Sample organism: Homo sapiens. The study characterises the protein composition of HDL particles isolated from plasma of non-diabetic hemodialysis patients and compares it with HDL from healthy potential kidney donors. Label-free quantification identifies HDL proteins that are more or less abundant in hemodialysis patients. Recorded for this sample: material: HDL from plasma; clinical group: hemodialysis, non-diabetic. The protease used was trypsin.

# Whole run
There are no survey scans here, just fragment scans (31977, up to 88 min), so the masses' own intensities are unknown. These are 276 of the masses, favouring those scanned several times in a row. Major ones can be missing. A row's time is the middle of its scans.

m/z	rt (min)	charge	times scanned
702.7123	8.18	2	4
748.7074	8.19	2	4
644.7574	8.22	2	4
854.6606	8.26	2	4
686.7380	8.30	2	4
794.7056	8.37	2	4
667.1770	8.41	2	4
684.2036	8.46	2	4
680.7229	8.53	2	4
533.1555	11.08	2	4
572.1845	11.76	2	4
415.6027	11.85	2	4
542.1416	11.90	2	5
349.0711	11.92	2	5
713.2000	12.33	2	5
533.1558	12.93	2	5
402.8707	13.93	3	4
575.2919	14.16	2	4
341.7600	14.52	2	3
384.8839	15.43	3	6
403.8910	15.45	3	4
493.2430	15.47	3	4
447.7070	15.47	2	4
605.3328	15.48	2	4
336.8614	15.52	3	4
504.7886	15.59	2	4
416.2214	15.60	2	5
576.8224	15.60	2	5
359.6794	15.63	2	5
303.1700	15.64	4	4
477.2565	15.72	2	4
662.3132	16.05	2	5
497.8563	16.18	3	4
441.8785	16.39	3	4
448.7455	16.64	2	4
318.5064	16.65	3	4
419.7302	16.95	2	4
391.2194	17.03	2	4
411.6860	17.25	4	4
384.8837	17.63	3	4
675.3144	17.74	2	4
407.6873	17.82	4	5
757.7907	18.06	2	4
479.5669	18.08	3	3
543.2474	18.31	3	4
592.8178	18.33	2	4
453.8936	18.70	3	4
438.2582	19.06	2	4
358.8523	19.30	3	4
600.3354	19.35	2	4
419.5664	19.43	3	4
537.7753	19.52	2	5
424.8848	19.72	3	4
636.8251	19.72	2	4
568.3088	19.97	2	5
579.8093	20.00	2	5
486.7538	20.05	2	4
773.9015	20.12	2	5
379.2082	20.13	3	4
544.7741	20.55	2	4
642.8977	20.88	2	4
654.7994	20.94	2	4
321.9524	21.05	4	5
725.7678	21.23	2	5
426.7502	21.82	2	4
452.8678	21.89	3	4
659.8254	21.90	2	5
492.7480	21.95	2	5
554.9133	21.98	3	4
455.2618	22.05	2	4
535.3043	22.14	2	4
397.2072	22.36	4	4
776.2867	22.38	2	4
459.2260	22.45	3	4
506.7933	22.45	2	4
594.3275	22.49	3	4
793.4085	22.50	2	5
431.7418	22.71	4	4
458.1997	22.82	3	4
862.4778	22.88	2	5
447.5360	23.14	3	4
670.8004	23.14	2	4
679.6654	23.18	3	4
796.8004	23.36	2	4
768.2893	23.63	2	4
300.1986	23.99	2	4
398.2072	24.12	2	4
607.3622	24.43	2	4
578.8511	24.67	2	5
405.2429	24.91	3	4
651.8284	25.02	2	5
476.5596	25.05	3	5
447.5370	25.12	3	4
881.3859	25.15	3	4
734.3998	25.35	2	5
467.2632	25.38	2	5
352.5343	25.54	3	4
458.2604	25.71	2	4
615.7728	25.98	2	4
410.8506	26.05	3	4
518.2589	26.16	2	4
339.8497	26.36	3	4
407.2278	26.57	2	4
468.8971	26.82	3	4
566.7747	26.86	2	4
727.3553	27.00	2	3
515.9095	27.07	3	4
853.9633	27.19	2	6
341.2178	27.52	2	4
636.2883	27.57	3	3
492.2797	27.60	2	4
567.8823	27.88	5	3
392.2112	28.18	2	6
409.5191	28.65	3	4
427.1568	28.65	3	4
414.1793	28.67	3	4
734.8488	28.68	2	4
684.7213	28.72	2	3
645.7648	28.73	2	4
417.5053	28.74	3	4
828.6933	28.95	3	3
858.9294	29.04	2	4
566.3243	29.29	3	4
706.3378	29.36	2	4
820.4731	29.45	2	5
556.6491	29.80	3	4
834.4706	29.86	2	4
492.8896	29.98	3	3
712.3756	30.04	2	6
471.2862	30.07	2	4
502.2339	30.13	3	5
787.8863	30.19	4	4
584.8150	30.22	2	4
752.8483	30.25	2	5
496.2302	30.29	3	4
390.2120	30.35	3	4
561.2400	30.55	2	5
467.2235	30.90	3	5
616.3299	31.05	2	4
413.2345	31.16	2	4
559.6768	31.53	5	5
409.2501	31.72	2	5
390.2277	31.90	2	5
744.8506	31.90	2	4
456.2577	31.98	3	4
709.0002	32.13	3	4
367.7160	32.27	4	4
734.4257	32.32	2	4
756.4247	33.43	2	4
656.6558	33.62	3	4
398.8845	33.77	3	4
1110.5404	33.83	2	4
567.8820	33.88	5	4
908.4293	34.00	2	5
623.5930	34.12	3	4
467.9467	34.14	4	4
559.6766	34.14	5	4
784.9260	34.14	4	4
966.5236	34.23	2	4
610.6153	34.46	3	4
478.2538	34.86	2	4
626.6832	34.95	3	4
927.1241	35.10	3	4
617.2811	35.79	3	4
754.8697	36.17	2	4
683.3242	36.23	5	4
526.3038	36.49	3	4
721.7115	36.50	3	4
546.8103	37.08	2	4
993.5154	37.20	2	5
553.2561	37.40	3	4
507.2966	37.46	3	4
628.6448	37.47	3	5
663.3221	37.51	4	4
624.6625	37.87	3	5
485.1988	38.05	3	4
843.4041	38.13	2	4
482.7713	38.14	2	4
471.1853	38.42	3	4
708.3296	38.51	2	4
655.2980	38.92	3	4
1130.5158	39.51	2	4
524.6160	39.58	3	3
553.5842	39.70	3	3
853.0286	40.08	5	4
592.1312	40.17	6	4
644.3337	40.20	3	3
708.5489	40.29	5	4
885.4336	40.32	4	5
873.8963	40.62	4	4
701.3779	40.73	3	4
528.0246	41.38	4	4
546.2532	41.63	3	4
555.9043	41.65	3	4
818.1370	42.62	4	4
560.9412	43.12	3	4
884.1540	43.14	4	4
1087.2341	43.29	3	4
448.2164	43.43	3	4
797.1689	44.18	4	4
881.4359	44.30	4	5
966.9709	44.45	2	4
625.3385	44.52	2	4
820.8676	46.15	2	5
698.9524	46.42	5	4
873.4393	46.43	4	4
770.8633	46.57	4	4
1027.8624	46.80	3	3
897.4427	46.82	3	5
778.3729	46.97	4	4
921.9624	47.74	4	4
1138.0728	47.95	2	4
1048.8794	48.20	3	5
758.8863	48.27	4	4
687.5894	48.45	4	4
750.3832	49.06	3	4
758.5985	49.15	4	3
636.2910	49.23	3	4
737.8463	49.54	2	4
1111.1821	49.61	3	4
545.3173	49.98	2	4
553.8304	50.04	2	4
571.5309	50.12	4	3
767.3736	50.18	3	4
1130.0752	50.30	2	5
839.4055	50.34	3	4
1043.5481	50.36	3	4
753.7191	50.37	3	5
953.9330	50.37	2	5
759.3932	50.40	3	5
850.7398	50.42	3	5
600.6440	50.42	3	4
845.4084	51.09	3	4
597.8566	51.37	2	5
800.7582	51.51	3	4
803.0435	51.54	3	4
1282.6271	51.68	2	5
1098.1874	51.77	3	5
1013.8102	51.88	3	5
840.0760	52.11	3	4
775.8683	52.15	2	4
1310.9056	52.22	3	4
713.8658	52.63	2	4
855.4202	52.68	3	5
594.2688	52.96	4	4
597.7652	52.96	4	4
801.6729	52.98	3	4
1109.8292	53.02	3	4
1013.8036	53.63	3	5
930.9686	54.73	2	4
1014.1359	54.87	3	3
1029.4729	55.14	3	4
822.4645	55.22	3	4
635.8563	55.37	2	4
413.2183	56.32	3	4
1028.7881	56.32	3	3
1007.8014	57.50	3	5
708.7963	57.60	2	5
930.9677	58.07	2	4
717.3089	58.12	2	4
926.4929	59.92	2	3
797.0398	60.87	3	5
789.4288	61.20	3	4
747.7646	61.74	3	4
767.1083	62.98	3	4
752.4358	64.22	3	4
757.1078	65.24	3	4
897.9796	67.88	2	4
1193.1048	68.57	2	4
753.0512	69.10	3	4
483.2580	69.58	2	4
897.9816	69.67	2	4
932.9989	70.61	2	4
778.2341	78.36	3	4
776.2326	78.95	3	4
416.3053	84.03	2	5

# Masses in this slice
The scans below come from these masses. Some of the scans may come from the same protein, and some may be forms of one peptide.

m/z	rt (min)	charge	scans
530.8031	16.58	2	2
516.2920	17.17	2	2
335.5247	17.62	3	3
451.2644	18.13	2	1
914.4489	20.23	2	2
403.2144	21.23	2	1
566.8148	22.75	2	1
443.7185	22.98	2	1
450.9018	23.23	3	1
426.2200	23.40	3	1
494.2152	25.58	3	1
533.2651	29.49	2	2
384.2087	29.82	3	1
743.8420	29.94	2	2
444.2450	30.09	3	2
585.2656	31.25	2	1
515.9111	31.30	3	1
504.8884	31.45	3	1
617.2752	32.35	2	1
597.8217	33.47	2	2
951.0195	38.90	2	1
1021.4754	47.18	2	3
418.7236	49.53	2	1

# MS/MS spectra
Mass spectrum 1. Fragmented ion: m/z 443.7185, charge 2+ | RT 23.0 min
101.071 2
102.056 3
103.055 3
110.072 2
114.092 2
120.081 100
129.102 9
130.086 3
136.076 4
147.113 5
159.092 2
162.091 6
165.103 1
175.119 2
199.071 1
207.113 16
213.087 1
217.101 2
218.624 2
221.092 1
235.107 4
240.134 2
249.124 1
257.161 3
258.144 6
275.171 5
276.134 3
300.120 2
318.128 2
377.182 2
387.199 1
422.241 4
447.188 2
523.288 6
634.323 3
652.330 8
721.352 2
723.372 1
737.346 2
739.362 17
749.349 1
Assigned peaks: 147.113 (y(1)); 275.171 (y(2)); 422.241 (y(3)); 523.288 (y(4)); 652.330 (y(5)); 739.362 (y(6)); 235.107 (b(2)); 129.102 (y(1)-18); 130.086 (y(1)-17); 257.161 (y(2)-18); 258.144 (y(2)-17); 634.323 (y(5)-18); 721.352 (y(6)-18); 447.188 (b(4)-18); 207.113 (a(2)); 249.124 (int(TF)); 276.134 (int(FQ)); 300.120 (int(SET-18)); 318.128 (int(SET)); 377.182 (int(TFQ)); 101.071 (imm Q); 102.056 (imm E); 120.081 (imm F)
Possible identities:
- FSETFQK (0.99)

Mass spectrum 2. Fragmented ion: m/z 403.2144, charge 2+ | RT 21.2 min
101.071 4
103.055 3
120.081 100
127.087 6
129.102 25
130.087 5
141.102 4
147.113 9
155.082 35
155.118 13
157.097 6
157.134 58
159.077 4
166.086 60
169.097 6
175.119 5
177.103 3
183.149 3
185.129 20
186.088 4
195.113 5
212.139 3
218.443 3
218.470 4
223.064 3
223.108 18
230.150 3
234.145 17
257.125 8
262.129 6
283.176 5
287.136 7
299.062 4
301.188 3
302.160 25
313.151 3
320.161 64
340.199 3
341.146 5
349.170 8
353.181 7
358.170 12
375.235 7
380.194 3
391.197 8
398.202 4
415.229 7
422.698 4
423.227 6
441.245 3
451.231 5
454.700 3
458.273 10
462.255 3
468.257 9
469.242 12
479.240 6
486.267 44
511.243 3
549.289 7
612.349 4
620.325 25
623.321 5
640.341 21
Assigned peaks: 166.086 (y(1)); 223.108 (y(2)); 320.161 (y(3)); 391.197 (y(4)); 230.150 (b(2)); 415.229 (b(4)); 486.267 (b(5)); 640.341 (b(7)); 212.139 (b(2)-18); 398.202 (b(4)-17); 468.257 (b(5)-18); 469.242 (b(5)-17); 623.321 (b(7)-17); 458.273 (a(5)); 612.349 (a(7)); 127.087 (int(PG-28)); 141.102 (int(AP-28)); 155.082 (int(PG)); 159.077 (int(TG)); 169.097 (int(AP)); 186.088 (int(GQ)); 257.125 (int(GQA)); 287.136 (int(TGQ)); 358.170 (int(TGQA)); 101.071 (imm Q); 120.081 (imm F)
Possible identities:
- KTGQAPGF (0.99)

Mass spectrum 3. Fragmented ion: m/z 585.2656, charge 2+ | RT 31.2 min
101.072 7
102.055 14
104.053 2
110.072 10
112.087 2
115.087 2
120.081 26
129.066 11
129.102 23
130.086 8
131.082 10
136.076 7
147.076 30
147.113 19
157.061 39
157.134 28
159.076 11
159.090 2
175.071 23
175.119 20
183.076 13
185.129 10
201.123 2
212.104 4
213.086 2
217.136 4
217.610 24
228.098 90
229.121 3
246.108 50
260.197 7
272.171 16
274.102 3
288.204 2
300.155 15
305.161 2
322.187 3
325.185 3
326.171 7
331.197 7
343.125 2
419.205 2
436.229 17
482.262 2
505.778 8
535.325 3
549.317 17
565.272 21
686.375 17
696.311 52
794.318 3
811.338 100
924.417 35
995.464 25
Assigned peaks: 175.119 (y(1)); 322.187 (y(2)); 436.229 (y(3)); 565.272 (y(4)); 696.311 (y(5)); 811.338 (y(6)); 924.417 (y(7)); 995.464 (y(8)); 175.071 (b(2)); 246.108 (b(3)); 305.161 (y(2)-17); 419.205 (y(3)-17); 794.318 (y(6)-17); 157.061 (b(2)-18); 228.098 (b(3)-18); 147.076 (a(2)); 131.082 (int(SA-28)); 157.134 (int(AL-28)); 159.076 (int(SA)); 185.129 (int(AL)); 300.155 (int(ALD)); 102.055 (imm E); 104.053 (imm M); 112.087 (imm R-17); 120.081 (imm F)
Possible identities:
- SSALDMENFR (0.99)

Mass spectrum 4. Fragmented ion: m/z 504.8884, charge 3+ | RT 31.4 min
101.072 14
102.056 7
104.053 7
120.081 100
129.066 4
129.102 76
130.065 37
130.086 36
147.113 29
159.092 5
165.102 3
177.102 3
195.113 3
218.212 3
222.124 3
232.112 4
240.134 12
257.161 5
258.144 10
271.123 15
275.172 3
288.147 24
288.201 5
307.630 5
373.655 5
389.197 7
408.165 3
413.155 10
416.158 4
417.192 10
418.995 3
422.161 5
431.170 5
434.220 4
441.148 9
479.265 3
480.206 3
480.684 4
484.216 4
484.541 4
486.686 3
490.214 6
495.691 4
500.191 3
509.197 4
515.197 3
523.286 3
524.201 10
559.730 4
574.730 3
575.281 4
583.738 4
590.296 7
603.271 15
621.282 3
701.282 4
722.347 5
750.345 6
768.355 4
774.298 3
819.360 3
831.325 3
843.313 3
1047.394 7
Relative to scan 1, the neutral mass is about 626.22 Da heavier. The peaks in common include scan 1's y(1), y(2) and y(4).
Assigned peaks: 147.113 (y(1)); 275.172 (y(2)); 523.286 (y(4)); 288.147 (b(2)); 441.148 (b(3)); 774.298 (b(5)); 431.170 (b(6)^2+); 495.691 (b(7)^2+); 129.102 (y(1)-18); 130.086 (y(1)-17); 257.161 (y(2)-18); 258.144 (y(2)-17); 722.347 (y(6)-17); 271.123 (b(2)-17); 843.313 (b(6)-18); 422.161 (b(6)-18^2+); 486.686 (b(7)-18^2+); 413.155 (a(3)); 101.072 (imm Q); 102.056 (imm E); 104.053 (imm M); 120.081 (imm F); 159.092 (imm W)
Possible identities:
- MREWFSETFQK, carrying an aluminium ion in place of three protons (+23.958 Da) at an undetermined site (0.90)

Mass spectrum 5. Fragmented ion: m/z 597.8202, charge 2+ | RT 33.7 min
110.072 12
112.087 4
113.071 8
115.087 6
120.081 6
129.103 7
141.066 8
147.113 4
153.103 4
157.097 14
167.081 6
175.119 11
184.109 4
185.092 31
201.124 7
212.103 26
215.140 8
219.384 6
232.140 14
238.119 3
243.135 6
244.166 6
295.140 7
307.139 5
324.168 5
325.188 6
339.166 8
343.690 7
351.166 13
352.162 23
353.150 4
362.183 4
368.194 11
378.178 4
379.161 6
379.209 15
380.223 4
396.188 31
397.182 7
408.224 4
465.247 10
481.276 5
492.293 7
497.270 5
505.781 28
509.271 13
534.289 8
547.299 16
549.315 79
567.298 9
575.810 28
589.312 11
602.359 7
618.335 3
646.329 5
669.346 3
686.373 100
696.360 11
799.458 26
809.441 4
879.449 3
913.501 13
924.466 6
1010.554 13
Assigned peaks: 175.119 (y(1)); 232.140 (y(2)); 379.209 (y(3)); 492.293 (y(4)); 549.315 (y(5)); 686.373 (y(6)); 343.690 (y(6)^2+); 799.458 (y(7)); 913.501 (y(8)); 1010.554 (y(9)); 505.781 (y(9)^2+); 534.289 (y(10)^2+); 185.092 (b(2)); 396.188 (b(4)); 509.271 (b(5)); 646.329 (b(6)); 362.183 (y(3)-17); 669.346 (y(6)-17); 497.270 (y(9)-17^2+); 167.081 (b(2)-18); 378.178 (b(4)-18); 379.161 (b(4)-17); 157.097 (a(2)); 368.194 (a(4)); 481.276 (a(5)); 618.335 (a(6)); 589.312 (p-17^2+); 184.109 (int(PN-28)); 212.103 (int(PN)); 325.188 (int(PNL)); 110.072 (imm H); 112.087 (imm R-17); 120.081 (imm F)
Possible identities:
- [Delta:H(2)C(2)]-TGPNLHGLFGR (0.85)
- another sequence or form (0.15)

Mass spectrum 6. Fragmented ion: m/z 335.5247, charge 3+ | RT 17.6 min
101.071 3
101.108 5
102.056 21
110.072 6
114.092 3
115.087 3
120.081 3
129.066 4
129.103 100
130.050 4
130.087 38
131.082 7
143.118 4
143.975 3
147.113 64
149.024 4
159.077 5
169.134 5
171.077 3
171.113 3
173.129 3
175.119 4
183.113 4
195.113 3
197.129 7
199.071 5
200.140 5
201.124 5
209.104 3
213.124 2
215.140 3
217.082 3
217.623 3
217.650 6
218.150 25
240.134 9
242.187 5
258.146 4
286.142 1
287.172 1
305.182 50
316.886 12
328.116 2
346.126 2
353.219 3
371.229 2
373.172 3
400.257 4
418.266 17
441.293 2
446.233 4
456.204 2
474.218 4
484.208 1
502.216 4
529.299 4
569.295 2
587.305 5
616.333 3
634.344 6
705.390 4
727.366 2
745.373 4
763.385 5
Assigned peaks: 147.113 (y(1)); 218.150 (y(2)); 305.182 (y(3)); 418.266 (y(4)); 634.344 (y(6)); 763.385 (y(7)); 242.187 (b(2)); 371.229 (b(3)); 587.305 (b(5)); 129.103 (y(1)-18); 130.087 (y(1)-17); 200.140 (y(2)-18); 201.124 (y(2)-17); 287.172 (y(3)-18); 400.257 (y(4)-18); 529.299 (y(5)-18); 616.333 (y(6)-18); 745.373 (y(7)-18); 353.219 (b(3)-18); 569.295 (b(5)-18); 131.082 (int(SA-28)); 159.077 (int(SA)); 199.071 (int(Q[Deamidated]S-18)); 217.082 (int(Q[Deamidated]S)); 258.146 (int(KQ[Deamidated])); 328.116 (int(Q[Deamidated]SE-18)); 346.126 (int(Q[Deamidated]SE)); 474.218 (int(KQ[Deamidated]SE)); 101.108 (imm K); 102.056 (imm E)
Possible identities:
- IKQ[Deamidated]SELSAK (0.99)

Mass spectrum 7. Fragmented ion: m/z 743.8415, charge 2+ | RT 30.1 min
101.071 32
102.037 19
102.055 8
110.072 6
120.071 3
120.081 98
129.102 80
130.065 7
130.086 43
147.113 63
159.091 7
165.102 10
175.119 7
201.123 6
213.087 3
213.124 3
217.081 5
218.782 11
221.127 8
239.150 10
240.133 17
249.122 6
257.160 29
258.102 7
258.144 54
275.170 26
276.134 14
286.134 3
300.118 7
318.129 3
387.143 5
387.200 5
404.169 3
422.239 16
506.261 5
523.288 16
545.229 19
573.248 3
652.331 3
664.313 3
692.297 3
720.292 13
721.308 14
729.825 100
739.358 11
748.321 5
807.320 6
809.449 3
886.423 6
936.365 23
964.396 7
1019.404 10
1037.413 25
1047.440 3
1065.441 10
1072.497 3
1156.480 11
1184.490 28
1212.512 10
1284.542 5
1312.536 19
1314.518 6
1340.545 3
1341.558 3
Against scan 4, the neutral mass is about 25.97 Da lighter. Shared peaks include scan 4's y(1), y(2) and y(4). Moved by the same mass: that scan's b(5) to 748.321.
Assigned peaks: 147.113 (y(1)); 275.170 (y(2)); 422.239 (y(3)); 523.288 (y(4)); 652.331 (y(5)); 739.358 (y(6)); 886.423 (y(7)); 1072.497 (y(8)); 748.321 (b(5)); 964.396 (b(7)); 1065.441 (b(8)); 1212.512 (b(9)); 129.102 (y(1)-18); 130.086 (y(1)-17); 257.160 (y(2)-18); 258.144 (y(2)-17); 506.261 (y(4)-17); 286.134 (b(2)-18); 1047.440 (b(8)-18); 300.118 (int(SET-18)); 318.129 (int(SET)); 101.071 (imm Q); 102.055 (imm E); 120.081 (imm F); 159.091 (imm W)
Possible identities:
- M[Oxidation]RE[Dehydrated]WFSETFQK (0.85)
- another sequence or form (0.15)

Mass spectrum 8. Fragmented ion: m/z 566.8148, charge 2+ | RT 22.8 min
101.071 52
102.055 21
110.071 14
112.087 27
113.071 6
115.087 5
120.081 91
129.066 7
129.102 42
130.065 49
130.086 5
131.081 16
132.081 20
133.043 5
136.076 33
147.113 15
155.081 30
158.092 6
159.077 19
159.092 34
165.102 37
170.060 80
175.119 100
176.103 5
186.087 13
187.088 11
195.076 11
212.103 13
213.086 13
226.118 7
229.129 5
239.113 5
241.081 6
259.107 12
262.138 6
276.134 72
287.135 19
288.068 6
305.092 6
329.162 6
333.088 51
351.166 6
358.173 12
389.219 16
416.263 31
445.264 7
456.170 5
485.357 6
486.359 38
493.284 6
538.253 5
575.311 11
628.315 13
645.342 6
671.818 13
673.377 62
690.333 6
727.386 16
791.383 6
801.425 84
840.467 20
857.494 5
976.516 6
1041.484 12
Assigned peaks: 175.119 (y(1)); 445.264 (y(3)); 645.342 (y(5)); 857.494 (y(7)); 493.284 (y(8)^2+); 276.134 (b(2)); 389.219 (b(3)); 158.092 (y(1)-17); 628.315 (y(5)-17); 727.386 (y(6)-17); 840.467 (y(7)-17); 259.107 (b(2)-17); 101.071 (imm Q); 102.055 (imm E); 112.087 (imm R-17); 120.081 (imm F)
Possible identities:
- FQLVAENRR (0.99)

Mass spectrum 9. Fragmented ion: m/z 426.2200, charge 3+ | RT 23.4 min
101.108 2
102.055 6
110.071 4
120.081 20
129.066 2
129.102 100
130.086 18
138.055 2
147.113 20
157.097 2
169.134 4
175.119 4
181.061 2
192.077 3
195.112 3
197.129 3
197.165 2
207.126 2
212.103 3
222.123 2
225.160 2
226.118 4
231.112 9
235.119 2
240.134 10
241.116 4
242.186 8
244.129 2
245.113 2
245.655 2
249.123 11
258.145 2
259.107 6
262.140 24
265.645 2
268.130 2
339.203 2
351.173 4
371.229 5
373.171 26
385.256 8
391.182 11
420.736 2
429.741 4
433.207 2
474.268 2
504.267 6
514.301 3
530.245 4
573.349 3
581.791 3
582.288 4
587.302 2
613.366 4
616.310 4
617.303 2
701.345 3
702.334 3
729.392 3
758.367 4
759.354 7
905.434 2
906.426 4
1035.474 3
Assigned peaks: 147.113 (y(1)); 262.140 (y(2)); 391.182 (y(3)); 504.267 (y(4)); 702.334 (y(6)); 759.354 (y(7)); 906.426 (y(8)); 1035.474 (y(9)); 582.288 (y(10)^2+); 242.186 (b(2)); 371.229 (b(3)); 129.102 (y(1)-18); 130.086 (y(1)-17); 244.129 (y(2)-18); 245.113 (y(2)-17); 373.171 (y(3)-18); 587.302 (y(5)-18); 225.160 (b(2)-17); 101.108 (imm K); 102.055 (imm E); 120.081 (imm F)
Possible identities:
- LKEFGN[Ammonia-loss]TLEDK (0.75)
- another sequence or form (0.25)

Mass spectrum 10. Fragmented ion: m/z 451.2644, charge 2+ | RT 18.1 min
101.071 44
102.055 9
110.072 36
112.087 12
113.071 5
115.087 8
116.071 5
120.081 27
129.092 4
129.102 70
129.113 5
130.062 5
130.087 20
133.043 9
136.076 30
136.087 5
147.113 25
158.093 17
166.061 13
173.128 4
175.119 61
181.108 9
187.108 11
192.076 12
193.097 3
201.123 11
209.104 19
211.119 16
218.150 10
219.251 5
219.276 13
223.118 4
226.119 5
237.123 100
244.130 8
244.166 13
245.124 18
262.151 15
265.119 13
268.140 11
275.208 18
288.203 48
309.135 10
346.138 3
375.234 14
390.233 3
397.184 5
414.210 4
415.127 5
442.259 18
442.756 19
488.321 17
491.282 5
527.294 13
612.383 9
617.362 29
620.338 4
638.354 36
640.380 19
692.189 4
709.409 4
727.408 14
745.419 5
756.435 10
Assigned peaks: 175.119 (y(1)); 262.151 (y(2)); 375.234 (y(3)); 488.321 (y(4)); 617.362 (y(5)); 414.210 (b(3)); 527.294 (b(4)); 640.380 (b(5)); 727.408 (b(6)); 158.093 (y(1)-17); 245.124 (y(2)-17); 756.435 (y(6)-17); 268.140 (b(2)-17); 397.184 (b(3)-17); 101.071 (a(1)); 612.383 (a(5)); 442.259 (p-18^2+); 102.055 (imm E); 112.087 (imm R-17); 129.113 (imm R); 442.756 (p-18^2+ iso1)
Possible identities:
- [Carbamidomethyl]-ARELISR (0.70)
- another sequence or form (0.30)

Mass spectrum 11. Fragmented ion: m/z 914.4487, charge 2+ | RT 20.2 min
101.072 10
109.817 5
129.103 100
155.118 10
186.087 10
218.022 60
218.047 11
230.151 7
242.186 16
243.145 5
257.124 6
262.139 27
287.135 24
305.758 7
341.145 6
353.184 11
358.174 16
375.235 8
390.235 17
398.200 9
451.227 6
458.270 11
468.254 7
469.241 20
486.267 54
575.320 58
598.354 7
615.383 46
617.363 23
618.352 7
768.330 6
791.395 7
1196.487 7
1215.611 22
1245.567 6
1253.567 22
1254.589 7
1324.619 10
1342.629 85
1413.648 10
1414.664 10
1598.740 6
Against scan 2, this peptide measures about 1022.47 Da heavier. Recurring here: that scan's b(2) and b(5). Moved by the same mass: that scan's y(2) to 1245.567 (y(11) here), y(3) to 1342.629 (y(12) here), y(4) to 1413.648 (y(13) here).
Assigned peaks: 262.139 (y(2)); 390.235 (y(3)); 575.320 (y(5)); 791.395 (y(7)); 1245.567 (y(11)); 1342.629 (y(12)); 1413.648 (y(13)); 1598.740 (y(15)); 230.151 (b(2)); 486.267 (b(5)); 1253.567 (b(12)); 1324.619 (b(13)); 129.103 (y(1)-18); 398.200 (b(4)-17); 468.254 (b(5)-18); 469.241 (b(5)-17); 458.270 (a(5)); 186.087 (int(GQ)); 243.145 (int(NK)); 257.124 (int(GQA)); 287.135 (int(TGQ)); 358.174 (int(NKN[Deamidated])); 101.072 (imm Q)
Possible identities:
- KTGQAPGFSYTDANKN[Deamidated]K (0.98)

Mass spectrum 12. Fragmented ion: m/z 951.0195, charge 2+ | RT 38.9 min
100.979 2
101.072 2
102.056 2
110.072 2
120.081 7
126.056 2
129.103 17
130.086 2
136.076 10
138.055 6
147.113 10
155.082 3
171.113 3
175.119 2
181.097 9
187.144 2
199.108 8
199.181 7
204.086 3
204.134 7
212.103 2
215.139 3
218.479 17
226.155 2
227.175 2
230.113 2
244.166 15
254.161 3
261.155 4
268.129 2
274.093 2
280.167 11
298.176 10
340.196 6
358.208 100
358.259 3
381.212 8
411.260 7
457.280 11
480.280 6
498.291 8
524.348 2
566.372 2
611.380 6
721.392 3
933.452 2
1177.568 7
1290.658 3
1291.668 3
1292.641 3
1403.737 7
Assigned peaks: 147.113 (y(1)); 204.134 (y(2)); 261.155 (y(3)); 358.208 (y(4)); 457.280 (y(5)); 721.392 (y(7)); 1177.568 (y(11)); 1290.658 (y(12)); 1403.737 (y(13)); 298.176 (b(3)); 498.291 (b(5)); 611.380 (b(6)); 129.103 (y(1)-18); 130.086 (y(1)-17); 340.196 (y(4)-18); 280.167 (b(3)-18); 381.212 (b(4)-18); 480.280 (b(5)-18); 155.082 (int(PG)); 171.113 (int(PT-28)); 181.097 (int(PT-18)); 199.108 (int(PT)); 199.181 (int(IL-28)); 212.103 (int(PGG)); 227.175 (int(IL)); 411.260 (int(PTVI)); 101.072 (imm Q); 136.076 (imm Y); 1291.668 (y(12) iso1)
Possible identities:
- LSPTVILDNQVTYVPGGK (0.99)

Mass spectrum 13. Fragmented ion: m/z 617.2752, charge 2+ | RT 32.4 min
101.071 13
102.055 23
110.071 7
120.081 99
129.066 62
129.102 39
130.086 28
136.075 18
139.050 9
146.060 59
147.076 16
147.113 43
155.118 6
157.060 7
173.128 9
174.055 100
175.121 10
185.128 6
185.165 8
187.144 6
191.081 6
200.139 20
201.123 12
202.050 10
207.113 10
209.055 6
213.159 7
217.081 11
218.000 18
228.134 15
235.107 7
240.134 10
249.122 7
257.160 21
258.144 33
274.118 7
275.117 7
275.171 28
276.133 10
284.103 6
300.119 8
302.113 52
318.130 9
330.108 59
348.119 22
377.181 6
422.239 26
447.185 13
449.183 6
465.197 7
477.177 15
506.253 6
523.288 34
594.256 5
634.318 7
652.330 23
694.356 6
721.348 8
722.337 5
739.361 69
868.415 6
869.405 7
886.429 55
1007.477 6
Compared with scan 1, this peptide measures about 347.11 Da heavier. Recurring here: that scan's y(1), y(2), y(3), y(4), y(5) and y(6).
Assigned peaks: 147.113 (y(1)); 275.171 (y(2)); 422.239 (y(3)); 523.288 (y(4)); 652.330 (y(5)); 739.361 (y(6)); 886.429 (y(7)); 348.119 (b(2)); 129.102 (y(1)-18); 130.086 (y(1)-17); 257.160 (y(2)-18); 258.144 (y(2)-17); 634.318 (y(5)-18); 721.348 (y(6)-18); 722.337 (y(6)-17); 868.415 (y(7)-18); 869.405 (y(7)-17); 330.108 (b(2)-18); 477.177 (b(3)-18); 102.055 (a(1)); 207.113 (int(FS-28)); 217.081 (int(SE)); 235.107 (int(FS)); 249.122 (int(TF)); 276.133 (int(FQ)); 300.119 (int(SET-18)); 318.130 (int(SET)); 377.181 (int(TFQ)); 465.197 (int(FSET)); 101.071 (imm Q); 120.081 (imm F)
Possible identities:
- EW[Dioxidation]FSETFQK (0.90)

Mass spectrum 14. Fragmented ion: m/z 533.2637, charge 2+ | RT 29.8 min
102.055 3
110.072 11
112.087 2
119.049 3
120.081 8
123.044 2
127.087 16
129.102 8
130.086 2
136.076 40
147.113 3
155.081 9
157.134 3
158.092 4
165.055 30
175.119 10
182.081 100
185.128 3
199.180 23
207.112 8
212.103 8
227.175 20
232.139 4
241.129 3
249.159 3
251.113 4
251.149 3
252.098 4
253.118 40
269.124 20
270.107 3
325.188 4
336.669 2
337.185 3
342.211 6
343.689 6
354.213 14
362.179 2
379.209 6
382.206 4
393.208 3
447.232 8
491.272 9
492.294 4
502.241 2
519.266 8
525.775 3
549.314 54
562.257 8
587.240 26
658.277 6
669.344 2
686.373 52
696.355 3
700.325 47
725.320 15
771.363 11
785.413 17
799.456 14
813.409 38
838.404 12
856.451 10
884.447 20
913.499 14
Assigned peaks: 182.081 (y(1)); 253.118 (y(2)); 587.240 (b(5)); 700.325 (b(6)); 813.409 (b(7)); 884.447 (b(8)); 785.413 (a(7)); 856.451 (a(8)); 102.055 (imm E); 112.087 (imm R-17); 136.076 (imm Y)
Possible identities:
- GEREDLIAY (0.95)

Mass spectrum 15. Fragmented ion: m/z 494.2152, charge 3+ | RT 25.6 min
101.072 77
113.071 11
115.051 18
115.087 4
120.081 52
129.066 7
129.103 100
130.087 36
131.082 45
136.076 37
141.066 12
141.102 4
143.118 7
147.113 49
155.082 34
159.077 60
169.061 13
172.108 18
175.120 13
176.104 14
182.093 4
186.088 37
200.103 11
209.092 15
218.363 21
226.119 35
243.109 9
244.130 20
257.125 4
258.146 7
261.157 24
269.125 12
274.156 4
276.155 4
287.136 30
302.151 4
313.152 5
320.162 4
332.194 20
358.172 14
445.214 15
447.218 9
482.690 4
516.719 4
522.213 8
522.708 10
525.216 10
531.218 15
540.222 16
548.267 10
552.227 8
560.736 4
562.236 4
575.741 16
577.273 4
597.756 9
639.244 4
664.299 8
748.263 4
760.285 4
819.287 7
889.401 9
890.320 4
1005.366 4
Assigned peaks: no assignments
Possible identities: no reliable match

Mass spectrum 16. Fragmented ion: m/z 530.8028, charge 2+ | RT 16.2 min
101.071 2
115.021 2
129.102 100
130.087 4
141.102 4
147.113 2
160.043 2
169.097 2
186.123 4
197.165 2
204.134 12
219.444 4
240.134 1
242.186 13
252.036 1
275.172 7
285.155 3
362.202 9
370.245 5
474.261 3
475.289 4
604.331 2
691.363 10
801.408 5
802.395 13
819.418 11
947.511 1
Assigned peaks: no assignments
Possible identities: not identified

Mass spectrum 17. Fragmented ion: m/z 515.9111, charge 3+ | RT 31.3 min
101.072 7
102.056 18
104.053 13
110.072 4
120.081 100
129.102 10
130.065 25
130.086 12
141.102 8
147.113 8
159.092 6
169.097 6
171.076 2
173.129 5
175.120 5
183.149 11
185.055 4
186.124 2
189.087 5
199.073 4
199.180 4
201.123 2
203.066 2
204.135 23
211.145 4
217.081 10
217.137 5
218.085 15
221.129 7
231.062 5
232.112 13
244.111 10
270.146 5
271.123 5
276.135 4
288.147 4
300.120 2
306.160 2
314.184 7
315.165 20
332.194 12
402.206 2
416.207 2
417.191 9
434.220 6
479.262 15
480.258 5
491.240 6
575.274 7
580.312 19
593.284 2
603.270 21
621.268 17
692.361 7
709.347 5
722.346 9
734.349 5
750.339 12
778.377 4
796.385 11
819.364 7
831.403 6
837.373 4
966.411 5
Assigned peaks: no assignments
Possible identities: no reliable match

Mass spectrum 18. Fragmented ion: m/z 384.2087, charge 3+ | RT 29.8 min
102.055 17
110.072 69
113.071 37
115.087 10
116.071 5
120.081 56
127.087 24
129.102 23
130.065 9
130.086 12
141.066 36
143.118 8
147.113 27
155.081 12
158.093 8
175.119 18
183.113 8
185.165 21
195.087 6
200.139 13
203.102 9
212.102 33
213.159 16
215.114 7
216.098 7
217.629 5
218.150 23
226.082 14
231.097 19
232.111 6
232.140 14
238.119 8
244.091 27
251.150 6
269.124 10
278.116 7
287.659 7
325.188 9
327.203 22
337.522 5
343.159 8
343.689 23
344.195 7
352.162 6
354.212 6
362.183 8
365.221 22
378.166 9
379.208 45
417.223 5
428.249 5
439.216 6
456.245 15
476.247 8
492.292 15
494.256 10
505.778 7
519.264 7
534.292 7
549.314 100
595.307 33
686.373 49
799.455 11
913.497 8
Compared with scan 5, the neutral mass is about 44.02 Da lighter. Recurring here: scan 5's y(4), y(5), y(6), y(6)^2+, y(7), y(8), y(9)^2+ and y(10)^2+. Shifted by that mass: scan 5's b(2) to 141.066, b(4) to 352.162.
Assigned peaks: 175.119 (y(1)); 232.140 (y(2)); 379.208 (y(3)); 492.292 (y(4)); 549.314 (y(5)); 686.373 (y(6)); 343.689 (y(6)^2+); 799.455 (y(7)); 913.497 (y(8)); 505.778 (y(9)^2+); 337.522 (y(9)^3+); 534.292 (y(10)^2+); 141.066 (b(2)); 238.119 (b(3)); 352.162 (b(4)); 158.093 (y(1)-17); 215.114 (y(2)-17); 362.183 (y(3)-17); 113.071 (a(2)); 127.087 (int(GP-28)); 155.081 (int(GP)); 195.087 (int(HG)); 212.102 (int(PN)); 251.150 (int(LH)); 269.124 (int(GPN)); 325.188 (int(PNL)); 519.264 (int(PNLHG)); 110.072 (imm H); 120.081 (imm F)
Possible identities:
- T[Dehydrated]GPNLHGLFGR (0.90)

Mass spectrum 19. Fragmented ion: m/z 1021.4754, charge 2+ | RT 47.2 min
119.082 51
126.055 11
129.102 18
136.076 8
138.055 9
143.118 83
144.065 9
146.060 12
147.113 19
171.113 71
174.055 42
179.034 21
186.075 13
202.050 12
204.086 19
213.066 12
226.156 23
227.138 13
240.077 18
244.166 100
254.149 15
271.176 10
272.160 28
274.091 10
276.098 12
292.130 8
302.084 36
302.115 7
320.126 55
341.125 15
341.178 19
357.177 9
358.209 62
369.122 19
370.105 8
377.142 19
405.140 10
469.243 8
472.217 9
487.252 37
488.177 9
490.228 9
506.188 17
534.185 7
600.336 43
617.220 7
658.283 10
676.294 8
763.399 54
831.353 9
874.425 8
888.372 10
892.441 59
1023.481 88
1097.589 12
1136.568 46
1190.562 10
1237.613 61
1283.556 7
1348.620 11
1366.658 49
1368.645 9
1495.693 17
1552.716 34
Assigned peaks: 147.113 (y(1)); 244.166 (y(2)); 358.209 (y(3)); 487.252 (y(4)); 600.336 (y(5)); 763.399 (y(6)); 892.441 (y(7)); 1023.481 (y(8)); 1136.568 (y(9)); 1237.613 (y(10)); 1366.658 (y(11)); 1495.693 (y(12)); 1552.716 (y(13)); 171.113 (b(2)); 272.160 (b(3)); 490.228 (b(4)); 676.294 (b(6)); 129.102 (y(1)-18); 226.156 (y(2)-18); 227.138 (y(2)-17); 341.178 (y(3)-17); 469.243 (y(4)-18); 874.425 (y(7)-18); 254.149 (b(3)-18); 472.217 (b(4)-18); 658.283 (b(6)-18); 888.372 (b(8)-18); 143.118 (a(2)); 276.098 (int(W[Dioxidation]G)); 292.130 (int(TW[Dioxidation]-28)); 302.115 (int(TW[Dioxidation]-18)); 320.126 (int(TW[Dioxidation])); 357.177 (int(LEN)); 405.140 (int(W[Dioxidation]GE)); 506.188 (int(TW[Dioxidation]GE)); 534.185 (int(W[Dioxidation]GEE)); 136.076 (imm Y)
Possible identities:
- GITW[Dioxidation]GEETLMEYLENPK (0.90)

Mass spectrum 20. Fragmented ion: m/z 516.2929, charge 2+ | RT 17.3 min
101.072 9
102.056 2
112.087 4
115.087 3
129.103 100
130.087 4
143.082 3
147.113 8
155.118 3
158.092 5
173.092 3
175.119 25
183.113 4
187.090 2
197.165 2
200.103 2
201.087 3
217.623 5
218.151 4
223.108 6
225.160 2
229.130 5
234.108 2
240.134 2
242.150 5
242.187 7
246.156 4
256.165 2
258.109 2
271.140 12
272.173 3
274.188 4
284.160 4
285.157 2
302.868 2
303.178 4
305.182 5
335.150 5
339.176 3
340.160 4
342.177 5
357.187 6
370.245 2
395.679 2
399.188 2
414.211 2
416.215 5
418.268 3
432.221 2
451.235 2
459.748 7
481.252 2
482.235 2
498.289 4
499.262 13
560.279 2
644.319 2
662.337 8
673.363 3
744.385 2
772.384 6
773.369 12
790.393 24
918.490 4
Against scan 6, the neutral mass is about 27.02 Da heavier. Shared peaks include scan 6's b(2), y(1), y(2), y(3) and y(4). Moved by the same mass: scan 6's y(7) to 790.393.
Assigned peaks: 147.113 (y(1)); 218.151 (y(2)); 305.182 (y(3)); 418.268 (y(4)); 662.337 (y(6)); 790.393 (y(7)); 918.490 (y(8)); 459.748 (y(8)^2+); 242.187 (b(2)); 370.245 (b(3)); 129.103 (y(1)-18); 130.087 (y(1)-17); 644.319 (y(6)-18); 772.384 (y(7)-18); 773.369 (y(7)-17); 451.235 (y(8)-17^2+); 225.160 (b(2)-17); 101.072 (imm Q); 102.056 (imm E)
Possible identities:
- IKQS[Formyl]ELSAK (0.85)
- another sequence or form (0.15)

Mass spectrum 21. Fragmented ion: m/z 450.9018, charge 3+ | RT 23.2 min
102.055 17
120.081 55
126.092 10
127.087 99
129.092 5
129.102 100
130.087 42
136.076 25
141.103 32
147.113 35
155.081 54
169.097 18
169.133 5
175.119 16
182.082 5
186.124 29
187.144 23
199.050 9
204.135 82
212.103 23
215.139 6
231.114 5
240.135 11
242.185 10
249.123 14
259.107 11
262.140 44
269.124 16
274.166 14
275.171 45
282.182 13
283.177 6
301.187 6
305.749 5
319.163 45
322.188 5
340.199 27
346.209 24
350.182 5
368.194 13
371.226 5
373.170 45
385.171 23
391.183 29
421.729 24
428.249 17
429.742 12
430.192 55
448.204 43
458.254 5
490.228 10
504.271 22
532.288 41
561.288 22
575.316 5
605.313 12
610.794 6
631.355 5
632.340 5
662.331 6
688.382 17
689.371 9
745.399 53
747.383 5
Assigned peaks: 147.113 (y(1)); 262.140 (y(2)); 391.183 (y(3)); 504.271 (y(4)); 605.313 (y(5)); 428.249 (b(3)); 575.316 (b(4)); 632.340 (b(5)); 129.102 (y(1)-18); 130.087 (y(1)-17); 373.170 (y(3)-18); 282.182 (b(2)-17); 141.103 (b(2)-18^2+); 102.055 (imm E); 120.081 (imm F)
Possible identities:
- [Carbamidomethyl]-LKEFGNTLEDK (0.50)
- LKE[Carbamidomethyl]FGNTLEDK (0.15)
- LK[Carbamidomethyl]EFGNTLEDK (0.05)
- another sequence or form (0.30)

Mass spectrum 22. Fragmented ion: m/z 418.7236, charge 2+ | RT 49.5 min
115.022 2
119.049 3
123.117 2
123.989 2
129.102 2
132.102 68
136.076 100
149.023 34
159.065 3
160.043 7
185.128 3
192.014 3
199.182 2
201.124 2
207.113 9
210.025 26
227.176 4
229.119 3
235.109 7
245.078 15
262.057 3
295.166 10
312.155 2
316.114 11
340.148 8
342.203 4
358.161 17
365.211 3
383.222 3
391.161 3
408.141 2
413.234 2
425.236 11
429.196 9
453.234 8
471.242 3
Assigned peaks: 132.102 (y(1)); 295.166 (y(2)); 245.078 (b(2)); 358.161 (b(3)); 471.242 (b(4)); 340.148 (b(3)-18); 453.234 (b(4)-18); 185.128 (int(IA)); 199.182 (int(LI-28)); 201.124 (int(DL-28)); 207.113 (int(AY-28)); 227.176 (int(LI)); 229.119 (int(DL)); 235.109 (int(AY)); 342.203 (int(DLI)); 136.076 (imm Y)
Possible identities:
- EDLIAYL (0.95)

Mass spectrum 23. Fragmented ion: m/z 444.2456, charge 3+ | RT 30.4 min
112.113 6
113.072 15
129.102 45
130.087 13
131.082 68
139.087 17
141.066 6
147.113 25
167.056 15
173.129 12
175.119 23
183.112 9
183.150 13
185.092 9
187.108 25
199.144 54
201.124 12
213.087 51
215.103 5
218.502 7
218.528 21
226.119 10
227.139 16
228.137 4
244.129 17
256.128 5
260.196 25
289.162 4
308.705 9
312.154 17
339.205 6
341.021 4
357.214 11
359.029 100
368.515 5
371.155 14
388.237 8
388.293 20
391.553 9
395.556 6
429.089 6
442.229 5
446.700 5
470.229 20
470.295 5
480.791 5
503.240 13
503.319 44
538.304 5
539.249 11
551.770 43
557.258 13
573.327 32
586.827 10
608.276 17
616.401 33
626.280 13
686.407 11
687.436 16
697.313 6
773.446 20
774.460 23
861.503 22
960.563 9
Assigned peaks: 147.113 (y(1)); 260.196 (y(2)); 388.293 (y(3)); 503.319 (y(4)); 616.401 (y(5)); 308.705 (y(5)^2+); 687.436 (y(6)); 774.460 (y(7)); 861.503 (y(8)); 960.563 (y(9)); 480.791 (y(9)^2+); 538.304 (y(10)^2+); 586.827 (y(11)^2+); 391.553 (y(11)^3+); 256.128 (b(3)); 371.155 (b(4)); 470.229 (b(5)); 557.258 (b(6)); 129.102 (y(1)-18); 130.087 (y(1)-17); 141.066 (b(2)-18); 539.249 (b(6)-18); 626.280 (b(7)-18); 697.313 (b(8)-18); 131.082 (a(2)); 228.137 (a(3)); 442.229 (a(5)); 312.154 (int(PDV)); 357.214 (int(LDK)); 470.295 (int(LDKL))
Possible identities:
- GTPDVSSALDKLK (0.99)

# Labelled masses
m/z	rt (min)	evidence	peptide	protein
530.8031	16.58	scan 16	unknown	-
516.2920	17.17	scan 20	IKQS[Formyl]ELSAK	APOC1
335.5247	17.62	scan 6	IKQ[Deamidated]SELSAK	APOC1
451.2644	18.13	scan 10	[Carbamidomethyl]-ARELISR (uncertain)	APOC1, if the peptide is right
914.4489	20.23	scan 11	KTGQAPGFSYTDANKN[Deamidated]K	CYCS of Bos taurus, a contaminant
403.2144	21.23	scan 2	KTGQAPGF	CYCS of Bos taurus, a contaminant
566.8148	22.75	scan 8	FQLVAENRR	ITIH2
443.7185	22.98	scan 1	FSETFQK	APOC1
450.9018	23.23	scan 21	[Carbamidomethyl]-LKEFGNTLEDK (only a guess)	APOC1, if the peptide is right
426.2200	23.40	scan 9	LKEFGN[Ammonia-loss]TLEDK (uncertain)	APOC1, if the peptide is right
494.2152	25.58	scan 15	unknown	-
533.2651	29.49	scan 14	GEREDLIAY	CYCS of Bos taurus, a contaminant
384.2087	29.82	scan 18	T[Dehydrated]GPNLHGLFGR	CYCS of Bos taurus, a contaminant
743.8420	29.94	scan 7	M[Oxidation]RE[Dehydrated]WFSETFQK	APOC1
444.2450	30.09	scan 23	GTPDVSSALDKLK	APOC1
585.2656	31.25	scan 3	SSALDMENFR	ITIH2
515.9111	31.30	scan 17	unknown	-
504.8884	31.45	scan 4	MREWFSETFQK plus an aluminium ion in place of three protons (+23.958 Da), site not determined	APOC1
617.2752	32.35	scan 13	EW[Dioxidation]FSETFQK	APOC1
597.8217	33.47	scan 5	[Delta:H(2)C(2)]-TGPNLHGLFGR	CYCS of Bos taurus, a contaminant
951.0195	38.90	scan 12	LSPTVILDNQVTYVPGGK	MMRN1
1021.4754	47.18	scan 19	GITW[Dioxidation]GEETLMEYLENPK	CYCS of Bos taurus, a contaminant
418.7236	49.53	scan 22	EDLIAYL	CYCS of Bos taurus, a contaminant

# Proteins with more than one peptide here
- Scans 1, 4, 6, 7, 13, 20 and 23: 5 peptides of Apolipoprotein C-I (APOC1, P02654). These scans cover residues 26-38 and 55-74 of its 83 residues. Scans 9, 10 and 21 may belong here too.
- Scans 2, 5, 11, 14, 18, 19 and 22: 6 peptides of Cytochrome c (CYCS, P62894, Bos taurus), a common contaminant. These scans cover residues 29-73 and 90-99 of its 105 residues.
- Scans 3 and 8: 2 peptides of Inter-alpha-trypsin inhibitor heavy chain H2 (ITIH2, P19823). These scans cover residues 43-51 and 157-166 of its 946 residues.